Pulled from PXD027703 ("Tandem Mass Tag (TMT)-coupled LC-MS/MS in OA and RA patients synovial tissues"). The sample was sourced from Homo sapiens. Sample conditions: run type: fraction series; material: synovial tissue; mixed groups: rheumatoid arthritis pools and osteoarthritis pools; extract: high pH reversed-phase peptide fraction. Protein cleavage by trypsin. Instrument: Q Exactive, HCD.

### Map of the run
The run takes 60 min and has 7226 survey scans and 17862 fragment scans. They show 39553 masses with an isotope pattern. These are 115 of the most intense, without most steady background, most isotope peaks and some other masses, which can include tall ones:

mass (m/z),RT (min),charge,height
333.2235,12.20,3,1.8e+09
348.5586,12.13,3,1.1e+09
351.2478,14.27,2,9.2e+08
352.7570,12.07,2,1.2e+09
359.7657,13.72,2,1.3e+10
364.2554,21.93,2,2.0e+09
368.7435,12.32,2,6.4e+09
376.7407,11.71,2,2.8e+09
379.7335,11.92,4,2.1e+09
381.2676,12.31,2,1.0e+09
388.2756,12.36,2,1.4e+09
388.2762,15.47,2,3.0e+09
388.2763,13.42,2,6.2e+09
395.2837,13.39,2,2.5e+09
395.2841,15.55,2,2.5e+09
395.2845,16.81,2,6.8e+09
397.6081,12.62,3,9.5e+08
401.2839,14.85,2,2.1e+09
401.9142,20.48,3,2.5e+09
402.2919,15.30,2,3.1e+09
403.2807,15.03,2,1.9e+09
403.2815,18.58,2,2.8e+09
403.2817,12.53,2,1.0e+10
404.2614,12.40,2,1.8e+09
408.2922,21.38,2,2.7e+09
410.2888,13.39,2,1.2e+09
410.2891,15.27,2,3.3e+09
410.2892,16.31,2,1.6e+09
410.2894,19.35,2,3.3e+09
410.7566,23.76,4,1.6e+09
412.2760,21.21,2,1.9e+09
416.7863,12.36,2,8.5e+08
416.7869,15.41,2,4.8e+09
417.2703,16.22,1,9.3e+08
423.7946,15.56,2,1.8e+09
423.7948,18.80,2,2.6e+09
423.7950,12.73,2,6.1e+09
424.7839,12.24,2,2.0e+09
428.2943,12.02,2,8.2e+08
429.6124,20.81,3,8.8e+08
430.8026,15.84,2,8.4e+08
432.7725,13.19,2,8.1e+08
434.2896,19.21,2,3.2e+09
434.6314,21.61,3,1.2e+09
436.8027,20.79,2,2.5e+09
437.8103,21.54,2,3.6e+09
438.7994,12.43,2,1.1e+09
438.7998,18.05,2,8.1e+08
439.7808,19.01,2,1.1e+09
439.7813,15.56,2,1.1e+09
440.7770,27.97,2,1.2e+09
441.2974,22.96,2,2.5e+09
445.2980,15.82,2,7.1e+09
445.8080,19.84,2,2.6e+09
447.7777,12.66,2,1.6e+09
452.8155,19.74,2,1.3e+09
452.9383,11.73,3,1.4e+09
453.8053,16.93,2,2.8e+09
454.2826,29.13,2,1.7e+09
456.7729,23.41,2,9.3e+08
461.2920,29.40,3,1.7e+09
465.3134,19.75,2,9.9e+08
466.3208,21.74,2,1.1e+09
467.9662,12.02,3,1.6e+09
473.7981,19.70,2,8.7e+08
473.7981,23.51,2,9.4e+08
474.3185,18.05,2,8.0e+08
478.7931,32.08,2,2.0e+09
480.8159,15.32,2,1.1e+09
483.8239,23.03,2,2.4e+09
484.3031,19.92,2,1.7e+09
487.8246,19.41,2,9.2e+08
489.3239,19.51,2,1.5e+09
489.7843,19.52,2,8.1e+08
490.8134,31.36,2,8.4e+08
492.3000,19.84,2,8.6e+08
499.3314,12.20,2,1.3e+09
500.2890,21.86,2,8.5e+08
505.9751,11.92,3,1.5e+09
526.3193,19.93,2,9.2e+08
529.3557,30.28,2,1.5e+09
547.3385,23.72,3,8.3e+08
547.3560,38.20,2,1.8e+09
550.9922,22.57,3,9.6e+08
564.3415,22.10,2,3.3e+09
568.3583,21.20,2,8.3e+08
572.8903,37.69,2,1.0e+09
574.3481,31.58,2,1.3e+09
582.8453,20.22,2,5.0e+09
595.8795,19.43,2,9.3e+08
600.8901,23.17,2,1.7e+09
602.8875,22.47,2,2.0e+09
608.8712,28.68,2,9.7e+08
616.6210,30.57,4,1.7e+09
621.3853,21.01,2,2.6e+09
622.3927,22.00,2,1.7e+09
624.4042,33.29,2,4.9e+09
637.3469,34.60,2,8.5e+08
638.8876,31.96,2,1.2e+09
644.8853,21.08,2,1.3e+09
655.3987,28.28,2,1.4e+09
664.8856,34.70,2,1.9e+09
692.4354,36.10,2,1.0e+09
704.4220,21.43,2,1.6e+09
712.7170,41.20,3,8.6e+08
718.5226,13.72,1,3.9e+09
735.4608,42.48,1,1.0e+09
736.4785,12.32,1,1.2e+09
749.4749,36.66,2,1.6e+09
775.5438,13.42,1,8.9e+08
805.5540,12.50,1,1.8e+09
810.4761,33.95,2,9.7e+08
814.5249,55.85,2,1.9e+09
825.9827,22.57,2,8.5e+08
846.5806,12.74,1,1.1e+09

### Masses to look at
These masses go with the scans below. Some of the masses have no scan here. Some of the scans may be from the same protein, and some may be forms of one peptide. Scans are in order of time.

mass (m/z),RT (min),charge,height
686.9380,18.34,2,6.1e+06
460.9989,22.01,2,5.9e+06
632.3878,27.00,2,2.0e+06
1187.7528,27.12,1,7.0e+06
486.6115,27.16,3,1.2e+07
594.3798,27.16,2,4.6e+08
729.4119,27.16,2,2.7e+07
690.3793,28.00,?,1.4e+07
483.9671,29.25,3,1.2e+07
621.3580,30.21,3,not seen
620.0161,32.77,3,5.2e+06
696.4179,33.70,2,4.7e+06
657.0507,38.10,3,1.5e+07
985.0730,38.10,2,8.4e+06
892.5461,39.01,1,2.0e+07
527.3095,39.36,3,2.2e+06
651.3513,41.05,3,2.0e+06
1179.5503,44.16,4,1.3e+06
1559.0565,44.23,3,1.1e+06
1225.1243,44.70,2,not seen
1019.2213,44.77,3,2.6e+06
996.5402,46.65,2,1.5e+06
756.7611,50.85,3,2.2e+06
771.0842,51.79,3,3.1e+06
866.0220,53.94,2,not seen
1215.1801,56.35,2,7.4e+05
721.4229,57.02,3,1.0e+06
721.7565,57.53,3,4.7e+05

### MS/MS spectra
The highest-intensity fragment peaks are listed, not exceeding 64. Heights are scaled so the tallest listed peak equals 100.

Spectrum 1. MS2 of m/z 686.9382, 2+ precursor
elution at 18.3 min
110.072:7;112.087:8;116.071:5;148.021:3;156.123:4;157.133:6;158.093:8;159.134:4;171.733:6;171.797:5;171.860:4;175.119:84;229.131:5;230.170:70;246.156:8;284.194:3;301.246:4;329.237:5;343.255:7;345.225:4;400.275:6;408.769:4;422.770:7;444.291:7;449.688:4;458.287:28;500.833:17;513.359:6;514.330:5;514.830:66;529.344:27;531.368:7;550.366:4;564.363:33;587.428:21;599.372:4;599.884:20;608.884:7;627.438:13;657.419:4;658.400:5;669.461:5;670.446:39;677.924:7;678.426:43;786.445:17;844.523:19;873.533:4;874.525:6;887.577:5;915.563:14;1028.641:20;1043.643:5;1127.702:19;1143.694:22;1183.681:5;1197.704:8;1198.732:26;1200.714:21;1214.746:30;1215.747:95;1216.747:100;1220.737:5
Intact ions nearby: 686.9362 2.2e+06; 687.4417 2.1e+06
Peak annotations:
175.119: y1 +R
246.156: y2 +A
345.225: y3 +V
529.344: y5 +AL
658.400: y6 +E
786.445: y7 +Q
587.428: b1 +(tmt)-K(tmt)
844.523: b3 +QE
915.563: b4 +A
458.287: b4++
1028.641: b5 +L
514.830: b5++
1127.702: b6 +V
564.363: b6++
599.884: b7++ +A
158.093: y1-NH3
229.131: y2-NH3
887.577: a4
677.924: parent-H2O++
678.426: parent-NH3++
112.087: imm. R-NH3
230.170: tag ion
Candidates, best first:
* (tmt)-K(tmt)QEALVAR - 0.99

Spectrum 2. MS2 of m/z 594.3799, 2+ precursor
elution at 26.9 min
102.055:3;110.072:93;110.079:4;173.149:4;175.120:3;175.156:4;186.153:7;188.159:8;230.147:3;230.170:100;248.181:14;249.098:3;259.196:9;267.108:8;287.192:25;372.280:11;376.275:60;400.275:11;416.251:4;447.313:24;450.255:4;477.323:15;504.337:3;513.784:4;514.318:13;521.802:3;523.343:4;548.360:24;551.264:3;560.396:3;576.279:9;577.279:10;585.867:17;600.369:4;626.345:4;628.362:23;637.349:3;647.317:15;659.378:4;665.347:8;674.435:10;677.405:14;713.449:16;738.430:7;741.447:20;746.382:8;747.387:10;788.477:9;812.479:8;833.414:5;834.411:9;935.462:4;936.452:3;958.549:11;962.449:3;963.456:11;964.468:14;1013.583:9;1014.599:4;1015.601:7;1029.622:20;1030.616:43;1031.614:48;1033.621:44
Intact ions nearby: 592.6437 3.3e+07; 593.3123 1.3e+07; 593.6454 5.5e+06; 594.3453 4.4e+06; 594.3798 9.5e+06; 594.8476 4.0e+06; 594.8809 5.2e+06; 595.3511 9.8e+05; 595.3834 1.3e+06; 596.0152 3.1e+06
Peak annotations:
376.275: y1 +K(tmt)
447.313: y2 +A
560.396: y3 +L
674.435: y4 +N
788.477: y5 +N
287.192: b1 +(tmt)-G
400.275: b2 +L
514.318: b3 +N
628.362: b4 +N
741.447: b5 +L
812.479: b6 +A
259.196: a1
372.280: a2
600.369: a4
713.449: a5
585.867: parent-NH3++
230.170: tag ion
Candidates, best first:
* (tmt)-GLNNLAK(tmt) - 0.99

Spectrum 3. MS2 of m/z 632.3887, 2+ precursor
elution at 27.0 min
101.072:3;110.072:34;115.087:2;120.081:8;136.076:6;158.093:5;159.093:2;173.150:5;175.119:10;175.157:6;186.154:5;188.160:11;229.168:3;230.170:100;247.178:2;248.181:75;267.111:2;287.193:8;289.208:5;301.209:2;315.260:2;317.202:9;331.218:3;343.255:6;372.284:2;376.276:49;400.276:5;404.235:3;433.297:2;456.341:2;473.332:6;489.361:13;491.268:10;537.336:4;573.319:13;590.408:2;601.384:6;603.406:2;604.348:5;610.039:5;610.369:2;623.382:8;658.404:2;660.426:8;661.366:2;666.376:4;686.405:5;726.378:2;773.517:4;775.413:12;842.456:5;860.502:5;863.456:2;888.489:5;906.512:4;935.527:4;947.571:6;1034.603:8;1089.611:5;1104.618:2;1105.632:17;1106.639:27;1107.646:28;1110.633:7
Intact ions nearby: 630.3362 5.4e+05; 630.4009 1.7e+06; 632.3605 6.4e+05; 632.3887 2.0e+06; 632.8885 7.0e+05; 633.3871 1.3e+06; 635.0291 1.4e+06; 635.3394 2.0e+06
Peak annotations:
376.276: y1 +K(tmt)
489.361: y2 +L
603.406: y3 +N
660.426: y4 +G
773.517: y5 +L
947.571: y7 +SS
317.202: b1 +(tmt)-S
404.235: b2 +S
491.268: b3 +S
604.348: b4 +L
661.366: b5 +G
775.413: b6 +N
888.489: b7 +L
289.208: a1
860.502: a7
623.382: parent-H2O++
230.170: tag ion
Candidates, best first:
* (tmt)-SSSLGNLK(tmt) - 0.99

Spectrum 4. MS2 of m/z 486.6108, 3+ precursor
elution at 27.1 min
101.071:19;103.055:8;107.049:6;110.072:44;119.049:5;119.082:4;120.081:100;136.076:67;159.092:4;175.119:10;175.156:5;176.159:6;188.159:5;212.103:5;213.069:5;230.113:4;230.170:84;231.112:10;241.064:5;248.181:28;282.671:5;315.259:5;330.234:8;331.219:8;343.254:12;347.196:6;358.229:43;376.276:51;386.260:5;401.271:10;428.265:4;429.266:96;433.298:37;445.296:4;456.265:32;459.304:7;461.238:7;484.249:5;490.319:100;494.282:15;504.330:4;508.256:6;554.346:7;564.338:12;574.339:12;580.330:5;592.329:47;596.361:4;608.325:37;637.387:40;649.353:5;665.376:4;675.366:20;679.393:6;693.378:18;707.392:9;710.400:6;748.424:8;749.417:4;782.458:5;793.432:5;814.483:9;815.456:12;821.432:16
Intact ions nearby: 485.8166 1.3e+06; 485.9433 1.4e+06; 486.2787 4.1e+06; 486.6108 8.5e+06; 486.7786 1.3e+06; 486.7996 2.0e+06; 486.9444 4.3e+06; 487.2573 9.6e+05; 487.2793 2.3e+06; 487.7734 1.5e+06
Peak annotations:
376.276: y1 +K(tmt)
433.298: y2 +G
490.319: y3 +G
637.387: y4 +F
358.229: b1 +(tmt)-Q
429.266: b2 +A
592.329: b3 +Y
693.378: b4 +T
821.432: b5 +Q
748.424: y5-NH3
675.366: b4-H2O
330.234: a1
401.271: a2
564.338: a3
212.103: internal TQ-H2O
230.113: internal TQ
101.071: imm. Q
120.081: imm. F
136.076: imm. Y
230.170: tag ion
Candidates, best first:
* (tmt)-QAYTQFGGK(tmt) - 0.99

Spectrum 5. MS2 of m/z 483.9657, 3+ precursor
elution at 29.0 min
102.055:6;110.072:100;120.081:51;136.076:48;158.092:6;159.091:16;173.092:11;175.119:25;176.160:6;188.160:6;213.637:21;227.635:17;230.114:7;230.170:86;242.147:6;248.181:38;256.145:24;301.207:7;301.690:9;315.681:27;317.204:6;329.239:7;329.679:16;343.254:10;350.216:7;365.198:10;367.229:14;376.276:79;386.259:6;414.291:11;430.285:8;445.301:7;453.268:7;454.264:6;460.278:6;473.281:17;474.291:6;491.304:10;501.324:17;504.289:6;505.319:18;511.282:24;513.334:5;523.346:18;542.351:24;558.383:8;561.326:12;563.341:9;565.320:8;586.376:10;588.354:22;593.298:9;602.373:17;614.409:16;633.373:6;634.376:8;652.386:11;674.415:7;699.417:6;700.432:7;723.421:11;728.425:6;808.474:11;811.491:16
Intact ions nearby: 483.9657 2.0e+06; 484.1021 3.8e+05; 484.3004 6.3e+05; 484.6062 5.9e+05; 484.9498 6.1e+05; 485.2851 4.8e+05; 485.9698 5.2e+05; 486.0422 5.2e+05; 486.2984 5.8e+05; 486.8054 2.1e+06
Peak annotations:
376.276: y1 +K(tmt)
505.319: y2 +E
602.373: y3 +P
301.690: y3++
699.417: y4 +P
350.216: y4++
343.254: b1 +(tmt)-L
430.285: b2 +S
501.324: b3 +A
614.409: b4 +L
367.229: b5-H2O++
102.055: imm. E
110.072: imm. H
230.170: tag ion
Candidates, best first:
* (tmt)-LSALHPPEK(tmt) - 0.99

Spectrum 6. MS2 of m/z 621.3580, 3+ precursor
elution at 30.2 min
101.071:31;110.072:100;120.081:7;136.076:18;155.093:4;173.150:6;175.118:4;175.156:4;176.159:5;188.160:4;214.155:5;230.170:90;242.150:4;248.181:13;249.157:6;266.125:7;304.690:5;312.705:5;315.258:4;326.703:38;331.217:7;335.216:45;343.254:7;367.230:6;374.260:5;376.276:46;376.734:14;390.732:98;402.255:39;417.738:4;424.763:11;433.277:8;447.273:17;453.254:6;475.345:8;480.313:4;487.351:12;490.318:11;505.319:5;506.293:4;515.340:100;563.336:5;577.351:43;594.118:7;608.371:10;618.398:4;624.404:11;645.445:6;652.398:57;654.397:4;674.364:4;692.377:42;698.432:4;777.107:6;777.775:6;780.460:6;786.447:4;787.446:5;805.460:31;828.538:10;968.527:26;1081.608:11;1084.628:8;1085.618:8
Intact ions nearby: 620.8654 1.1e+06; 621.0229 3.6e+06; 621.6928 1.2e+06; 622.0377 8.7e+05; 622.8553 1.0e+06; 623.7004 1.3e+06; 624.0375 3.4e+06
Peak annotations: no assignments
Candidates, best first: unknown

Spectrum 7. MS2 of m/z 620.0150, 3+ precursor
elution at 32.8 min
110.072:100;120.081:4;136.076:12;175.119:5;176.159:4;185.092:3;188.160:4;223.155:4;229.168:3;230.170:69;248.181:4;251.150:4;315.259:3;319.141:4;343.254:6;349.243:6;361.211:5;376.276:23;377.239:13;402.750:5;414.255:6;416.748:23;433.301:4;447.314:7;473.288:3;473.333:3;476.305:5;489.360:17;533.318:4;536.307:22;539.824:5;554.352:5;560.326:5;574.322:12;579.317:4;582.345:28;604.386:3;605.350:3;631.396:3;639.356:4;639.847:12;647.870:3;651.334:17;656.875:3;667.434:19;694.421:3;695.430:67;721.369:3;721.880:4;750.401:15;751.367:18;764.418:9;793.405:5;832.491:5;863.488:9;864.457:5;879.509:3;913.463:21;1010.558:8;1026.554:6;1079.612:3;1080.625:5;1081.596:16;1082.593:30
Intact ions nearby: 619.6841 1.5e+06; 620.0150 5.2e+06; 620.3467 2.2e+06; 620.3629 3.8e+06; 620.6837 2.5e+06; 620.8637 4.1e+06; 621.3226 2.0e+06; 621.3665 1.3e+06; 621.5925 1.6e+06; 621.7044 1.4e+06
Peak annotations:
376.276: y1 +K(tmt)
536.307: y2 +C(cam)
651.334: y3 +D
750.401: y4 +V
913.463: y5 +Y
1026.554: y6 +L
414.255: b2 +(tmt)-PS
582.345: b4 +PA
695.430: b5 +L
832.491: b6 +H
416.748: b6++
473.288: b7++ +L
554.352: a4
667.434: a5
185.092: internal SP
223.155: internal LH-CO
251.150: internal LH
110.072: imm. H
136.076: imm. Y
230.170: tag ion
Candidates, best first:
* (tmt)-PSPALHLYVDC(cam)K(tmt) - 0.99

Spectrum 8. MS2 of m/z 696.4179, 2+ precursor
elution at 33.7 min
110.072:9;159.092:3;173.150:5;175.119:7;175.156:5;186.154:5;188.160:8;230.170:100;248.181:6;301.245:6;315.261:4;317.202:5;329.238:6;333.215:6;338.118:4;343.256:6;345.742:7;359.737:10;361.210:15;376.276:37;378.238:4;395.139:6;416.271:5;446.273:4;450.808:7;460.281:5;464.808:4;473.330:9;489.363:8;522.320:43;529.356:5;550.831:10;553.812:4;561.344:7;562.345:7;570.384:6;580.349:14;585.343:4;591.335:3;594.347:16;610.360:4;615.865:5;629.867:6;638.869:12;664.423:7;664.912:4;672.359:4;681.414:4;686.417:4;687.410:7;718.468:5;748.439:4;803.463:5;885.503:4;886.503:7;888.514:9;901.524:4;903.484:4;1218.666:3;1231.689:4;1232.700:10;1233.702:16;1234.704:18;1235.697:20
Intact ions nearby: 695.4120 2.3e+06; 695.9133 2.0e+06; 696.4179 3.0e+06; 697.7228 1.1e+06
Peak annotations:
376.276: y1 +K(tmt)
489.363: y2 +L
361.210: b1 +(tmt)-M
460.281: b2 +V
687.410: b4 +LN
903.484: b6 +ES
333.215: a1
230.170: tag ion
Candidates, best first:
* (tmt)-MVLNESLK(tmt) - 0.90

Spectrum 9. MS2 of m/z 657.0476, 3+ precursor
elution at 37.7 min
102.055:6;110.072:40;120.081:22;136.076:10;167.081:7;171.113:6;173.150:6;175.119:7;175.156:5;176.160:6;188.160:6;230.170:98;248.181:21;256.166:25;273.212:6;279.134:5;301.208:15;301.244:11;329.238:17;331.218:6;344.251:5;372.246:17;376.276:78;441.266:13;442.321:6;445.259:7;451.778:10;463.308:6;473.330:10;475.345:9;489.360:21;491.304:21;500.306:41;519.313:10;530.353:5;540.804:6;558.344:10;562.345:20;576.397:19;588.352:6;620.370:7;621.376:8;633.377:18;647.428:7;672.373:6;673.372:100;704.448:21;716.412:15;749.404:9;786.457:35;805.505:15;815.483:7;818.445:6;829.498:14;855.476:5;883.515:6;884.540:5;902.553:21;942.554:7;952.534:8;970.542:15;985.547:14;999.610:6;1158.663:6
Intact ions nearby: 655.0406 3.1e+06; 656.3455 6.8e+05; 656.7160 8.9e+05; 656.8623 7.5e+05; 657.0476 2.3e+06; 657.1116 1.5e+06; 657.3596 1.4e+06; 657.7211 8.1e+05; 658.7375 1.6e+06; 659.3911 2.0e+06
Peak annotations:
376.276: y1 +K(tmt)
489.360: y2 +L
576.397: y3 +S
647.428: y4 +A
704.448: y5 +G
805.505: y6 +T
902.553: y7 +P
451.778: y7++
999.610: y8 +P
500.306: y8++
331.218: b1 +(tmt)-T
445.259: b3 +GG
558.344: b4 +L
673.372: b5 +D
786.457: b6 +L
883.515: b7 +P
970.542: b8 +S
884.540: y7-H2O
491.304: y8-H2O++
952.534: b8-H2O
530.353: a4
171.113: internal GL
230.170: tag ion
Candidates, best first:
* (tmt)-TGGLDLPSPPTGASLK(tmt) - 0.90

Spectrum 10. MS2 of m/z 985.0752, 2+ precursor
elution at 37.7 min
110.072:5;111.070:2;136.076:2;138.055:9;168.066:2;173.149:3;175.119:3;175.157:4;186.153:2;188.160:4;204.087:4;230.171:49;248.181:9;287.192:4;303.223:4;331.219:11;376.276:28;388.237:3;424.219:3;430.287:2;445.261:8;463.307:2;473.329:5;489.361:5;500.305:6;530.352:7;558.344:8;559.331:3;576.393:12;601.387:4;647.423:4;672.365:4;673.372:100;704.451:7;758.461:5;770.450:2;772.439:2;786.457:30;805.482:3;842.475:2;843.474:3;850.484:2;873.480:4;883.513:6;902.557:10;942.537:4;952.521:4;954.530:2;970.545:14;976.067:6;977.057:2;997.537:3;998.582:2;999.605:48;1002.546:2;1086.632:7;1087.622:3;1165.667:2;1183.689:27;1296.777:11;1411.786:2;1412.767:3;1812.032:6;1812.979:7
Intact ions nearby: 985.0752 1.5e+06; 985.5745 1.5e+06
The same neutral mass as scan 9, in a different charge state and at about the same time. Recurring here: that scan's y1, y2, y3, y4, y5, y7, y8 and y8++.
Peak annotations:
376.276: y1 +K(tmt)
489.361: y2 +L
576.393: y3 +S
647.423: y4 +A
704.451: y5 +G
902.557: y7 +PT
999.605: y8 +P
500.305: y8++
1086.632: y9 +S
1183.689: y10 +P
1296.777: y11 +L
1411.786: y12 +D
331.219: b1 +(tmt)-T
388.237: b2 +G
445.261: b3 +G
558.344: b4 +L
673.372: b5 +D
786.457: b6 +L
883.513: b7 +P
970.545: b8 +S
1165.667: y10-H2O
952.521: b8-H2O
303.223: a1
530.352: a4
758.461: a6
976.067: parent-H2O++
424.219: internal PPTGA
230.171: tag ion
Candidates, best first:
* (tmt)-TGGLDLPSPPTGASLK(tmt) - 0.99

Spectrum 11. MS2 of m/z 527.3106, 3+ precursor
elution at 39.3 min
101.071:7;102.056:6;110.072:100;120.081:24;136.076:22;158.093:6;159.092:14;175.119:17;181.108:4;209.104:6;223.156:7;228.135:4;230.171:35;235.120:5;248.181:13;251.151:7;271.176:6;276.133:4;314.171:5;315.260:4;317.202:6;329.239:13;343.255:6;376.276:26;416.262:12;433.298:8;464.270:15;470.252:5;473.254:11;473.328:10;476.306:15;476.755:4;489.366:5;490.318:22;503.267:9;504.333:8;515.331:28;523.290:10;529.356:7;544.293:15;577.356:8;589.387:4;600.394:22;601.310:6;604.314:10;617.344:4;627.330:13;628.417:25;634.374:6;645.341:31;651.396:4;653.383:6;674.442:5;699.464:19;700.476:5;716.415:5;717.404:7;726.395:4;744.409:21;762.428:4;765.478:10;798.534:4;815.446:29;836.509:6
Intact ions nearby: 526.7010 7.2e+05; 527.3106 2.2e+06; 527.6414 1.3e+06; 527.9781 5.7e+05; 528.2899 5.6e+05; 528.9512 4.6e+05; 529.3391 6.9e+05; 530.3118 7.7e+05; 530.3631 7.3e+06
Peak annotations:
175.119: y1 +R
416.262: y4 +GAL
515.331: y5 +V
628.417: y6 +L
765.478: y7 +H
836.509: y8 +A
473.254: b2 +(tmt)-EN
544.293: b3 +A
645.341: b4 +T
744.409: b5 +V
815.446: b6 +A
476.755: b7++ +H
158.093: y1-NH3
271.176: y2-NH3
627.330: b4-H2O
726.395: b5-H2O
617.344: a4
716.415: a5
181.108: internal AH-CO
209.104: internal AH
223.156: internal HL-CO
228.135: internal VGA
251.151: internal HL
102.056: imm. E
110.072: imm. H
230.171: tag ion
Candidates, best first:
* (tmt)-ENATVAHLVGALR - 0.99

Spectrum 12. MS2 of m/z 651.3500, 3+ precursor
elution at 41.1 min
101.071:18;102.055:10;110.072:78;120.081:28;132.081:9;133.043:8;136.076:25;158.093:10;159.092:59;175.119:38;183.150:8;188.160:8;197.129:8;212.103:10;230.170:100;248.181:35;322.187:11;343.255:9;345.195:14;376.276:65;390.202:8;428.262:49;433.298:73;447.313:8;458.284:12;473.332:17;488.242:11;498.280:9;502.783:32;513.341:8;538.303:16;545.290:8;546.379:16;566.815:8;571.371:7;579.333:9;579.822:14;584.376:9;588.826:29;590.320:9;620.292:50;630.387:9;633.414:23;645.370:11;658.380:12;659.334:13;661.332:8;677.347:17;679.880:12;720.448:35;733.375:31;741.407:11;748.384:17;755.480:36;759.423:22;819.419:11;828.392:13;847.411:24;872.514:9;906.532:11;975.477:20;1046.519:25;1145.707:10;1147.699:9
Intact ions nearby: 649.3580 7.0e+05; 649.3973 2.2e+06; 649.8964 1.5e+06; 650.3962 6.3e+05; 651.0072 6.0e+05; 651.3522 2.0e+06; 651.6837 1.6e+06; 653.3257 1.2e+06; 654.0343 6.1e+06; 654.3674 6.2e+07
Peak annotations:
376.276: y1 +K(tmt)
433.298: y2 +G
546.379: y3 +L
633.414: y4 +S
720.448: y5 +S
906.532: y6 +W
390.202: b1 +(tmt)-C(cam)
620.292: b3 +TE
733.375: b4 +L
847.411: b5 +N
975.477: b6 +Q
1046.519: b7 +A
819.419: a5
101.071: imm. Q
102.055: imm. E
133.043: imm. C(cam)
159.092: imm. W
230.170: tag ion
Candidates, best first:
* (tmt)-C(cam)TELNQAWSSLGK(tmt) - 0.99

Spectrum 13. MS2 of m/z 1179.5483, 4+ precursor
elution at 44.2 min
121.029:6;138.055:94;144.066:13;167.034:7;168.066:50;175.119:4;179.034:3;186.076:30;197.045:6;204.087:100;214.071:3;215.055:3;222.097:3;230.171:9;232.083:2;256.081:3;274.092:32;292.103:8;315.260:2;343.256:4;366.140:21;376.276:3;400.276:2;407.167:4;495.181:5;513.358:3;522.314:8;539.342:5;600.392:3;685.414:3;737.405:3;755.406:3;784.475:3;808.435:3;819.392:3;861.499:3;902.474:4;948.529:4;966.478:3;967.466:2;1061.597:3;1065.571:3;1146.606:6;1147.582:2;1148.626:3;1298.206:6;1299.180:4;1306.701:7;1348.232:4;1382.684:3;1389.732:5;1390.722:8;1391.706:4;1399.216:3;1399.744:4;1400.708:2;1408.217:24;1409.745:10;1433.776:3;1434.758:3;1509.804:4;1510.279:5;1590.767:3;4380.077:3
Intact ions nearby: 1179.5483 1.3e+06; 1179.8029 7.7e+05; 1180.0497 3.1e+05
Peak annotations: no assignments
Candidates, best first: unknown

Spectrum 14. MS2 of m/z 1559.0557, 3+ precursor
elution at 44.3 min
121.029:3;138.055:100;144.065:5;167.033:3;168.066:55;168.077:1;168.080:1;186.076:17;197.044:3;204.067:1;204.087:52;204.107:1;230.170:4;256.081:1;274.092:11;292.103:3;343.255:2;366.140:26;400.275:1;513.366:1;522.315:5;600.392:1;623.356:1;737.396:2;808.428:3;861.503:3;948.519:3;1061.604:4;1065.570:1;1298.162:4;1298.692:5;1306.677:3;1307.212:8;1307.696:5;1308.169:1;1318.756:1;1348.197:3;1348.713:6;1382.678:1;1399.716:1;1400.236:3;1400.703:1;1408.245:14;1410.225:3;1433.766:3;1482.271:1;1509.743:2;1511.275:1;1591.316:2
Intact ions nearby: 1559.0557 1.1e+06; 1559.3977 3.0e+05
Peak annotations:
522.315: y4
623.356: y5 +T
737.396: y6 +N
808.428: y7 +A
1065.570: y10 +GSL
343.255: b1 +(tmt)-L
400.275: b2 +G
513.366: b3 +L
600.392: b4 +S
861.503: b6 +FN
948.519: b7 +S
1061.604: b8 +I
1318.756: b11 +SAV
1433.766: b12 +D
138.055: HexNAc fragment oxonium
144.065: HexNAc fragment oxonium
168.066: HexNAc-2H2O oxonium
186.076: HexNAc-H2O oxonium
204.087: HexNAc oxonium
366.140: HexHexNAc oxonium
1306.677: Y0++
1408.245: Y1++
230.170: tag ion
Candidates, best first:
* (tmt)-LGLSFNSISAVDNGSLANTPHLR carrying about 2061 Da of N-glycan of unsettled composition, taking the precursor as the M+2 isotope peak - 0.90

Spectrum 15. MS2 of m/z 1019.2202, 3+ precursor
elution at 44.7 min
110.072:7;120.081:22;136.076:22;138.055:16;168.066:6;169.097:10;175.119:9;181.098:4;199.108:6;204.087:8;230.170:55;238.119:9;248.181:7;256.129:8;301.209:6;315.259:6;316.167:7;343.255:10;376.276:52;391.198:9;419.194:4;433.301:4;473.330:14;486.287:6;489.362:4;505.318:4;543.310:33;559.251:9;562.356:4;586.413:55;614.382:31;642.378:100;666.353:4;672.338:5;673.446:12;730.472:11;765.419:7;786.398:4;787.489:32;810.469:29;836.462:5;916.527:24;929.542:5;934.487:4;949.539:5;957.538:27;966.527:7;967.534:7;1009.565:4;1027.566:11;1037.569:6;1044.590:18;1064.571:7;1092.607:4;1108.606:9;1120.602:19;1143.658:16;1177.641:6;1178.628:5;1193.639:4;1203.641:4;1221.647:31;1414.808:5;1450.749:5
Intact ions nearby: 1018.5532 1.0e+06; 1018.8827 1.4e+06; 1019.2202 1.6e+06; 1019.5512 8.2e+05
Peak annotations: no assignments
Candidates, best first: not identified

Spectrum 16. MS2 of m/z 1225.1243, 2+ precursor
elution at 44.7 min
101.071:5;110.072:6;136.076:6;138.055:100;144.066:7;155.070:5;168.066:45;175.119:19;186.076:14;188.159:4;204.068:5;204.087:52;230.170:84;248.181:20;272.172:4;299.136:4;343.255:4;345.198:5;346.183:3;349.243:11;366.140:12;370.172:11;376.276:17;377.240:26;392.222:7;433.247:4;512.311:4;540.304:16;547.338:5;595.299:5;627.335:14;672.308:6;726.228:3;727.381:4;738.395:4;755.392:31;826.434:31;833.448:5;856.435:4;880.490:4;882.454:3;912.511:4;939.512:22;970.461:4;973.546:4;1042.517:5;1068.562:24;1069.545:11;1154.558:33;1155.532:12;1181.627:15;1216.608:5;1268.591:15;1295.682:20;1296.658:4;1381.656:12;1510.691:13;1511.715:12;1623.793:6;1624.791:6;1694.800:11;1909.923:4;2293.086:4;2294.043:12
Peak annotations:
175.119: y1 +R
346.183: y3 +GN
672.308: y5 +YY
856.435: y7 +AI
970.461: y8 +N
1154.558: y10 +PS
1268.591: y11 +N
1623.793: y14 +IEL
1909.923: y17 +SQA
377.240: b1 +(tmt)-F
540.304: b2 +Y
627.335: b3 +S
755.392: b4 +Q
826.434: b5 +A
939.512: b6 +I
1068.562: b7 +E
1181.627: b8 +L
1295.682: b9 +N
349.243: a1
512.311: a2
1216.608: parent-NH3++
299.136: internal NPS
370.172: internal PSNA
101.071: imm. Q
136.076: imm. Y
230.170: tag ion
1624.791: y14 isotope
Candidates, best first:
* (tmt)-FYSQAIELNPSNAIYYGNR - 0.99

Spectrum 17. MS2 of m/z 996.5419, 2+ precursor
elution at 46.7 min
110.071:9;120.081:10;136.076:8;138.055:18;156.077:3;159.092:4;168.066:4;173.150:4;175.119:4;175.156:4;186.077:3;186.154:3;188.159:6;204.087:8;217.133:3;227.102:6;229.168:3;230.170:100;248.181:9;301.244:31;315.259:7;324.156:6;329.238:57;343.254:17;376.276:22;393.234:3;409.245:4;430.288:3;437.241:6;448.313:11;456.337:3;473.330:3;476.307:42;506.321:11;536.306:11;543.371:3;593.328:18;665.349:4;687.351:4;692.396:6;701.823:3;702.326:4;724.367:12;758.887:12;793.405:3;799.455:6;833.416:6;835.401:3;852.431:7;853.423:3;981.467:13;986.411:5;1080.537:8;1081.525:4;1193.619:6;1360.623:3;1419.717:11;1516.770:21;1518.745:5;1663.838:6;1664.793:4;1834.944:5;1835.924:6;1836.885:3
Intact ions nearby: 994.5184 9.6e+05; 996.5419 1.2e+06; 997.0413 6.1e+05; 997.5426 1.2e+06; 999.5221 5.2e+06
Peak annotations:
376.276: y1 +K(tmt)
536.306: y2 +C(cam)
593.328: y3 +G
724.367: y4 +M
852.431: y5 +Q
981.467: y6 +E
1080.537: y7 +V
1193.619: y8 +I
1419.717: y10 +PE
1516.770: y11 +P
758.887: y11++
1663.838: y12 +F
329.238: b1 +(tmt)-V
476.307: b2 +F
799.455: b5 +PPE
835.401: y5-NH3
301.244: a1
448.313: a2
227.102: internal PE
324.156: internal PPE
437.241: internal PPEI
665.349: internal PPEIVE
120.081: imm. F
230.170: tag ion
Candidates, best first:
* (tmt)-VFPPEIVEQMGC(cam)K(tmt) - 0.99

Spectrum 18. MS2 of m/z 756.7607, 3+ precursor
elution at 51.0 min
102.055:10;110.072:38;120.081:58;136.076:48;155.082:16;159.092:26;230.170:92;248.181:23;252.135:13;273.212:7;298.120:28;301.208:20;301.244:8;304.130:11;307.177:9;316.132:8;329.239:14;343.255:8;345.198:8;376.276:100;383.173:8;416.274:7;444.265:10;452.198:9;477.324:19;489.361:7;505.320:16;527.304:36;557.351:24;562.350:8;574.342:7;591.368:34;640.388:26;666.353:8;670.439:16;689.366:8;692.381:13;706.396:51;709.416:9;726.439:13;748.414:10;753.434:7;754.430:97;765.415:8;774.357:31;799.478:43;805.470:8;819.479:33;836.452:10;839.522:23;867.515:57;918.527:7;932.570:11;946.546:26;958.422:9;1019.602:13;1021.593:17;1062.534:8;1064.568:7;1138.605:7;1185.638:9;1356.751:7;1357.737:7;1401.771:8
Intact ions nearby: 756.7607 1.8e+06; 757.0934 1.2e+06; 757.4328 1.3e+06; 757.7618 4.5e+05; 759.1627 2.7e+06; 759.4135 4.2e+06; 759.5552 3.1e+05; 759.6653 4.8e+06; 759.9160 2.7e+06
Peak annotations:
376.276: y1 +K(tmt)
477.324: y2 +T
591.368: y3 +N
706.396: y4 +D
819.479: y5 +I
932.570: y6 +L
1019.602: y7 +S
1401.771: y11
301.208: b1 +(tmt)-A
527.304: b3 +PE
640.388: b4 +I
754.430: b5 +N
867.515: b6 +L
1021.593: b8 +PG
574.342: y3-NH3
689.366: y4-NH3
692.381: y11-H2O++
273.212: a1
726.439: a5
839.522: a6
155.082: internal PG
252.135: internal PGP
316.132: internal PMS
383.173: internal PGPM
102.055: imm. E
230.170: tag ion
Candidates, best first:
* (tmt)-APEINLPGPMSLIDNTK(tmt) - 0.99

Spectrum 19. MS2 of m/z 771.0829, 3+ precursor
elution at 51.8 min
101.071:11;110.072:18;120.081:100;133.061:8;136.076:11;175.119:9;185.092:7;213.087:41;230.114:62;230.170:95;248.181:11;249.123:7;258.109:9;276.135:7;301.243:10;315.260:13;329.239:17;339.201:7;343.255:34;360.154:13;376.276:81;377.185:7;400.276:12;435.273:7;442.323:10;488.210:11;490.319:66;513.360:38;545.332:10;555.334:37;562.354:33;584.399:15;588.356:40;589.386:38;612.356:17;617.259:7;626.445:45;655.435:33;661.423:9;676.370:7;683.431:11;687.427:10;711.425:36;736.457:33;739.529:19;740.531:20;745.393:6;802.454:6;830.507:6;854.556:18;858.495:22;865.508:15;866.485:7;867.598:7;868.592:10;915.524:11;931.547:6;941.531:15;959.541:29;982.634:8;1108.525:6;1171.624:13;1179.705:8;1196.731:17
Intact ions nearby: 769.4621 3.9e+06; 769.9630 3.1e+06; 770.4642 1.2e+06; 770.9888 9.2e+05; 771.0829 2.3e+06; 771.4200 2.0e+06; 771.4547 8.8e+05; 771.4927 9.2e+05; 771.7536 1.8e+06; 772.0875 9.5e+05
Peak annotations:
376.276: y1 +K(tmt)
490.319: y2 +N
589.386: y3 +V
736.457: y4 +F
343.255: b1 +(tmt)-L
555.334: b3 +PN(deam)
612.356: b4 +G
711.425: b5 +V
858.495: b6 +F
959.541: b7 +T
1171.624: b9 +PD
941.531: b7-H2O
315.260: a1
683.431: a5
931.547: a7
185.092: internal PN(deam)-CO
213.087: internal PN(deam)
230.114: internal QE-CO
249.123: internal FT
258.109: internal QE
276.135: internal FQ
360.154: internal PDF
617.259: internal PDFQE
101.071: imm. Q
120.081: imm. F
230.170: tag ion
Candidates, best first:
* (tmt)-LPN(deam)GVFTPDFQEFVNK(tmt) - 0.98

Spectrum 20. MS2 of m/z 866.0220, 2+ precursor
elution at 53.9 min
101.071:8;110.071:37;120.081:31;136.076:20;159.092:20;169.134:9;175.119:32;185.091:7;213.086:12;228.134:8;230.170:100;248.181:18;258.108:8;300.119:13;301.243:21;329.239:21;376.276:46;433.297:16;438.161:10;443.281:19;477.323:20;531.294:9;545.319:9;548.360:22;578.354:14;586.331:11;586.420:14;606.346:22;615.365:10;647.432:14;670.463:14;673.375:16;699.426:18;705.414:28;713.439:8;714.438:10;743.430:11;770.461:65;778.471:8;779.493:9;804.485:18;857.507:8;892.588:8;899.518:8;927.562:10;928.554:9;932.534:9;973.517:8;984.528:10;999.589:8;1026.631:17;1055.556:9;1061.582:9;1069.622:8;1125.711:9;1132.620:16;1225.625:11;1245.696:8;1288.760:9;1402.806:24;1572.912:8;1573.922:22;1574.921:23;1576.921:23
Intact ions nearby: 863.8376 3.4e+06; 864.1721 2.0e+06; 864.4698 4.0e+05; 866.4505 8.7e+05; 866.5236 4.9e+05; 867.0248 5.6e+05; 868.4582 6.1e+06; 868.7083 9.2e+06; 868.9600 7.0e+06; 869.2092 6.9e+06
Peak annotations:
175.119: y1 +R
670.463: y6
927.562: y8 +QE
1026.631: y9 +V
1288.760: y11 +YV
1402.806: y12 +N
329.239: b1 +(tmt)-V
443.281: b2 +N
606.346: b3 +Y
705.414: b4 +V
804.485: b5 +V
932.534: b6 +Q
1061.582: b7 +E
1132.620: b8 +A
1245.696: b9 +I
301.243: a1
578.354: a3
857.507: parent-NH3++
101.071: imm. Q
136.076: imm. Y
230.170: tag ion
Candidates, best first:
* (tmt)-VNYVVQEAIVVIR - 0.99

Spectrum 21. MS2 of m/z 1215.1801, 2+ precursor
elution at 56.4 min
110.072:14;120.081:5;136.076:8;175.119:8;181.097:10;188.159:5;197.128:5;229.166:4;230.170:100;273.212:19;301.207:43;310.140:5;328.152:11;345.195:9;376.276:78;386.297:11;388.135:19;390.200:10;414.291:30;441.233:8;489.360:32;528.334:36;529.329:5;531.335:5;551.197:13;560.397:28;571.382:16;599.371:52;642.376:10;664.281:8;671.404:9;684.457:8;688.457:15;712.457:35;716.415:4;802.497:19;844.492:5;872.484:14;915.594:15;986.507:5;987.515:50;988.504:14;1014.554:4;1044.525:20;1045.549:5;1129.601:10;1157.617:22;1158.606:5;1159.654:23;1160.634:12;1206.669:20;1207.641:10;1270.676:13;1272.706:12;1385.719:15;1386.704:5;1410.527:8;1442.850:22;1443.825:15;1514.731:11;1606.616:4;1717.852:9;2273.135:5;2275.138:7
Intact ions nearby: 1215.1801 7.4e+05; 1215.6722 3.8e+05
Peak annotations:
376.276: y1 +K(tmt)
489.360: y2 +L
560.397: y3 +A
688.457: y4 +Q
802.497: y5 +N
1159.654: y8 +DEL
1442.850: y11 +GLI
301.207: b1 +(tmt)-A
414.291: b2 +L
528.334: b3 +N
599.371: b4 +A
712.457: b5 +L
872.484: b6 +C(cam)
987.515: b7 +D
1044.525: b8 +G
1157.617: b9 +L
1385.719: b11 +ID
273.212: a1
386.297: a2
684.457: a5
844.492: a6
1206.669: parent-NH3++
230.170: tag ion
Candidates, best first:
* (tmt)-ALNALC(cam)DGLIDELNQALK(tmt) - 0.99

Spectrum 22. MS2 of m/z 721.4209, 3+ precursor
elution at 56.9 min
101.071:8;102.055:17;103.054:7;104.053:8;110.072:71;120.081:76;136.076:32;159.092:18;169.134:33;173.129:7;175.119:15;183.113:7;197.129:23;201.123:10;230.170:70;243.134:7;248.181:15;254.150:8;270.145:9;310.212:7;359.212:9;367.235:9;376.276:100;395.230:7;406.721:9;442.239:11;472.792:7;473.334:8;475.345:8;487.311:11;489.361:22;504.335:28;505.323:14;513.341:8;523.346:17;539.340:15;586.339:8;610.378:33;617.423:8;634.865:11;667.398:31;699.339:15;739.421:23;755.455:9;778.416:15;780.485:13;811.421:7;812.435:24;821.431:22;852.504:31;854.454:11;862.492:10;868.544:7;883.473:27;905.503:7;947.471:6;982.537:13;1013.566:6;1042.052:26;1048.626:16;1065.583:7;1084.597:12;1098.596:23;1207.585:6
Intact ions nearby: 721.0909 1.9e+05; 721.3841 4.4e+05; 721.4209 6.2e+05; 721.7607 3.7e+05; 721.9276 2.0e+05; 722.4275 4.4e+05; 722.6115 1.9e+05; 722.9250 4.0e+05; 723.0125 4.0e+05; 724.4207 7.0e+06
Peak annotations:
376.276: y1 +K(tmt)
539.340: y2 +Y
610.378: y3 +A
667.398: y4 +G
780.485: y5 +I
359.212: b1 +(tmt)-E
812.435: b6
883.473: b7 +A
982.537: b8 +V
1065.583: b9-H2O
102.055: imm. E
136.076: imm. Y
230.170: tag ion
Candidates, best first:
* (tmt)-EPGEGLAVTVSLIGAYK(tmt) - 0.99

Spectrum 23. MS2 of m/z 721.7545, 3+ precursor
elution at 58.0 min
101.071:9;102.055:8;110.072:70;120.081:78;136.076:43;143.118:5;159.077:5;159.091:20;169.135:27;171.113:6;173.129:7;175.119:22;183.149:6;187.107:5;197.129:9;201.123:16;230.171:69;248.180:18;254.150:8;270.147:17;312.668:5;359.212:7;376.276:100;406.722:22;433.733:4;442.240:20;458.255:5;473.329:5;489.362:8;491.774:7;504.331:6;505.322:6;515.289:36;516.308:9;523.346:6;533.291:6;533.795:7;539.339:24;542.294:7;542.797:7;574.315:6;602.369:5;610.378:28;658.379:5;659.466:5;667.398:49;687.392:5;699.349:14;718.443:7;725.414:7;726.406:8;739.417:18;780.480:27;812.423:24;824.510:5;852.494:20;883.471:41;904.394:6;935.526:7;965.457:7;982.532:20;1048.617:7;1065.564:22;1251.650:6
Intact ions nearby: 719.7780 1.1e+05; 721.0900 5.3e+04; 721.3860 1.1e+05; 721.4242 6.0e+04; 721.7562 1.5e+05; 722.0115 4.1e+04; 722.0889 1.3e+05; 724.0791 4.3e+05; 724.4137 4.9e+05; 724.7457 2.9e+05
Peak annotations:
376.276: y1 +K(tmt)
539.339: y2 +Y
610.378: y3 +A
667.398: y4 +G
780.480: y5 +I
359.212: b1 +(tmt)-E
699.349: b5
883.471: b7 +LA
982.532: b8 +V
102.055: imm. E
136.076: imm. Y
230.171: tag ion
Candidates, best first:
* (tmt)-EPGEGLAVTVSLIGAYK(tmt) with an M+1 precursor - 0.99

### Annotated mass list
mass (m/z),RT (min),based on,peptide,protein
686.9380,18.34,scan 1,(tmt)-K(tmt)QEALVAR,SPTAN1
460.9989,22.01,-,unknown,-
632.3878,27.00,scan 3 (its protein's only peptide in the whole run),(tmt)-SSSLGNLK(tmt),PPFIBP1 (rests on one peptide)
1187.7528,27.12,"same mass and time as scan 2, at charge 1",(tmt)-GLNNLAK(tmt),DCN
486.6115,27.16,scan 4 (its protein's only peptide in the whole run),(tmt)-QAYTQFGGK(tmt),PSMA4 (rests on one peptide)
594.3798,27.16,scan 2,(tmt)-GLNNLAK(tmt),DCN
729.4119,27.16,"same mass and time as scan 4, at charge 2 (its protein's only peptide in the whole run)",(tmt)-QAYTQFGGK(tmt),PSMA4 (rests on one peptide)
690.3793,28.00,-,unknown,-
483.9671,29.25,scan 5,(tmt)-LSALHPPEK(tmt),SRPRA
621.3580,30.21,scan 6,unknown,-
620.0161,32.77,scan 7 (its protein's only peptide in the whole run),(tmt)-PSPALHLYVDC(cam)K(tmt),THBS3 (rests on one peptide)
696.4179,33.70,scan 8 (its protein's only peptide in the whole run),(tmt)-MVLNESLK(tmt),RRP1 (rests on one peptide)
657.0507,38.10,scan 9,(tmt)-TGGLDLPSPPTGASLK(tmt),PCOLCE
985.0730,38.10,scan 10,(tmt)-TGGLDLPSPPTGASLK(tmt),PCOLCE
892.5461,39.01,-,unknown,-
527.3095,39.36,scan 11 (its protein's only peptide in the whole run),(tmt)-ENATVAHLVGALR,FADD (rests on one peptide)
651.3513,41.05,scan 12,(tmt)-C(cam)TELNQAWSSLGK(tmt),SPTAN1
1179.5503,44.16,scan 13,unknown,-
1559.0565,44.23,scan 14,"(tmt)-LGLSFNSISAVDNGSLANTPHLR plus an N-glycan near 2061 Da; its composition is open, taking the precursor as the M+2 isotope peak",DCN
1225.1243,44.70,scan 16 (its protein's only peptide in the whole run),(tmt)-FYSQAIELNPSNAIYYGNR,PPP5C (rests on one peptide)
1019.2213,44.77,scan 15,unknown,-
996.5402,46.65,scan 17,(tmt)-VFPPEIVEQMGC(cam)K(tmt),NSF
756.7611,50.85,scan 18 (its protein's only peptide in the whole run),(tmt)-APEINLPGPMSLIDNTK(tmt),GBP2 (rests on one peptide)
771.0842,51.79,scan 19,(tmt)-LPN(deam)GVFTPDFQEFVNK(tmt),MAP2K2
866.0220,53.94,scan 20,(tmt)-VNYVVQEAIVVIR,AP2B1
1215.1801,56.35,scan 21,(tmt)-ALNALC(cam)DGLIDELNQALK(tmt),ECHS1
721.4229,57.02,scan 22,(tmt)-EPGEGLAVTVSLIGAYK(tmt),PCOLCE
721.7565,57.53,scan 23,(tmt)-EPGEGLAVTVSLIGAYK(tmt) with an M+1 precursor,PCOLCE

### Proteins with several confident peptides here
- Scans 1 and 12: 2 peptides of Spectrin alpha chain, non-erythrocytic 1 (SPTAN1, Q13813). These scans cover residues 758-765 and 1314-1326 of its 2472 residues.
- Scans 2 and 14: 2 peptides of Decorin (DCN, P07585). These scans cover residues 243-272 of its 359 residues.
- Scans 9, 10, 22 and 23: 2 peptides of Procollagen C-endopeptidase enhancer 1 (PCOLCE, Q15113). These scans cover residues 349-381 of its 449 residues.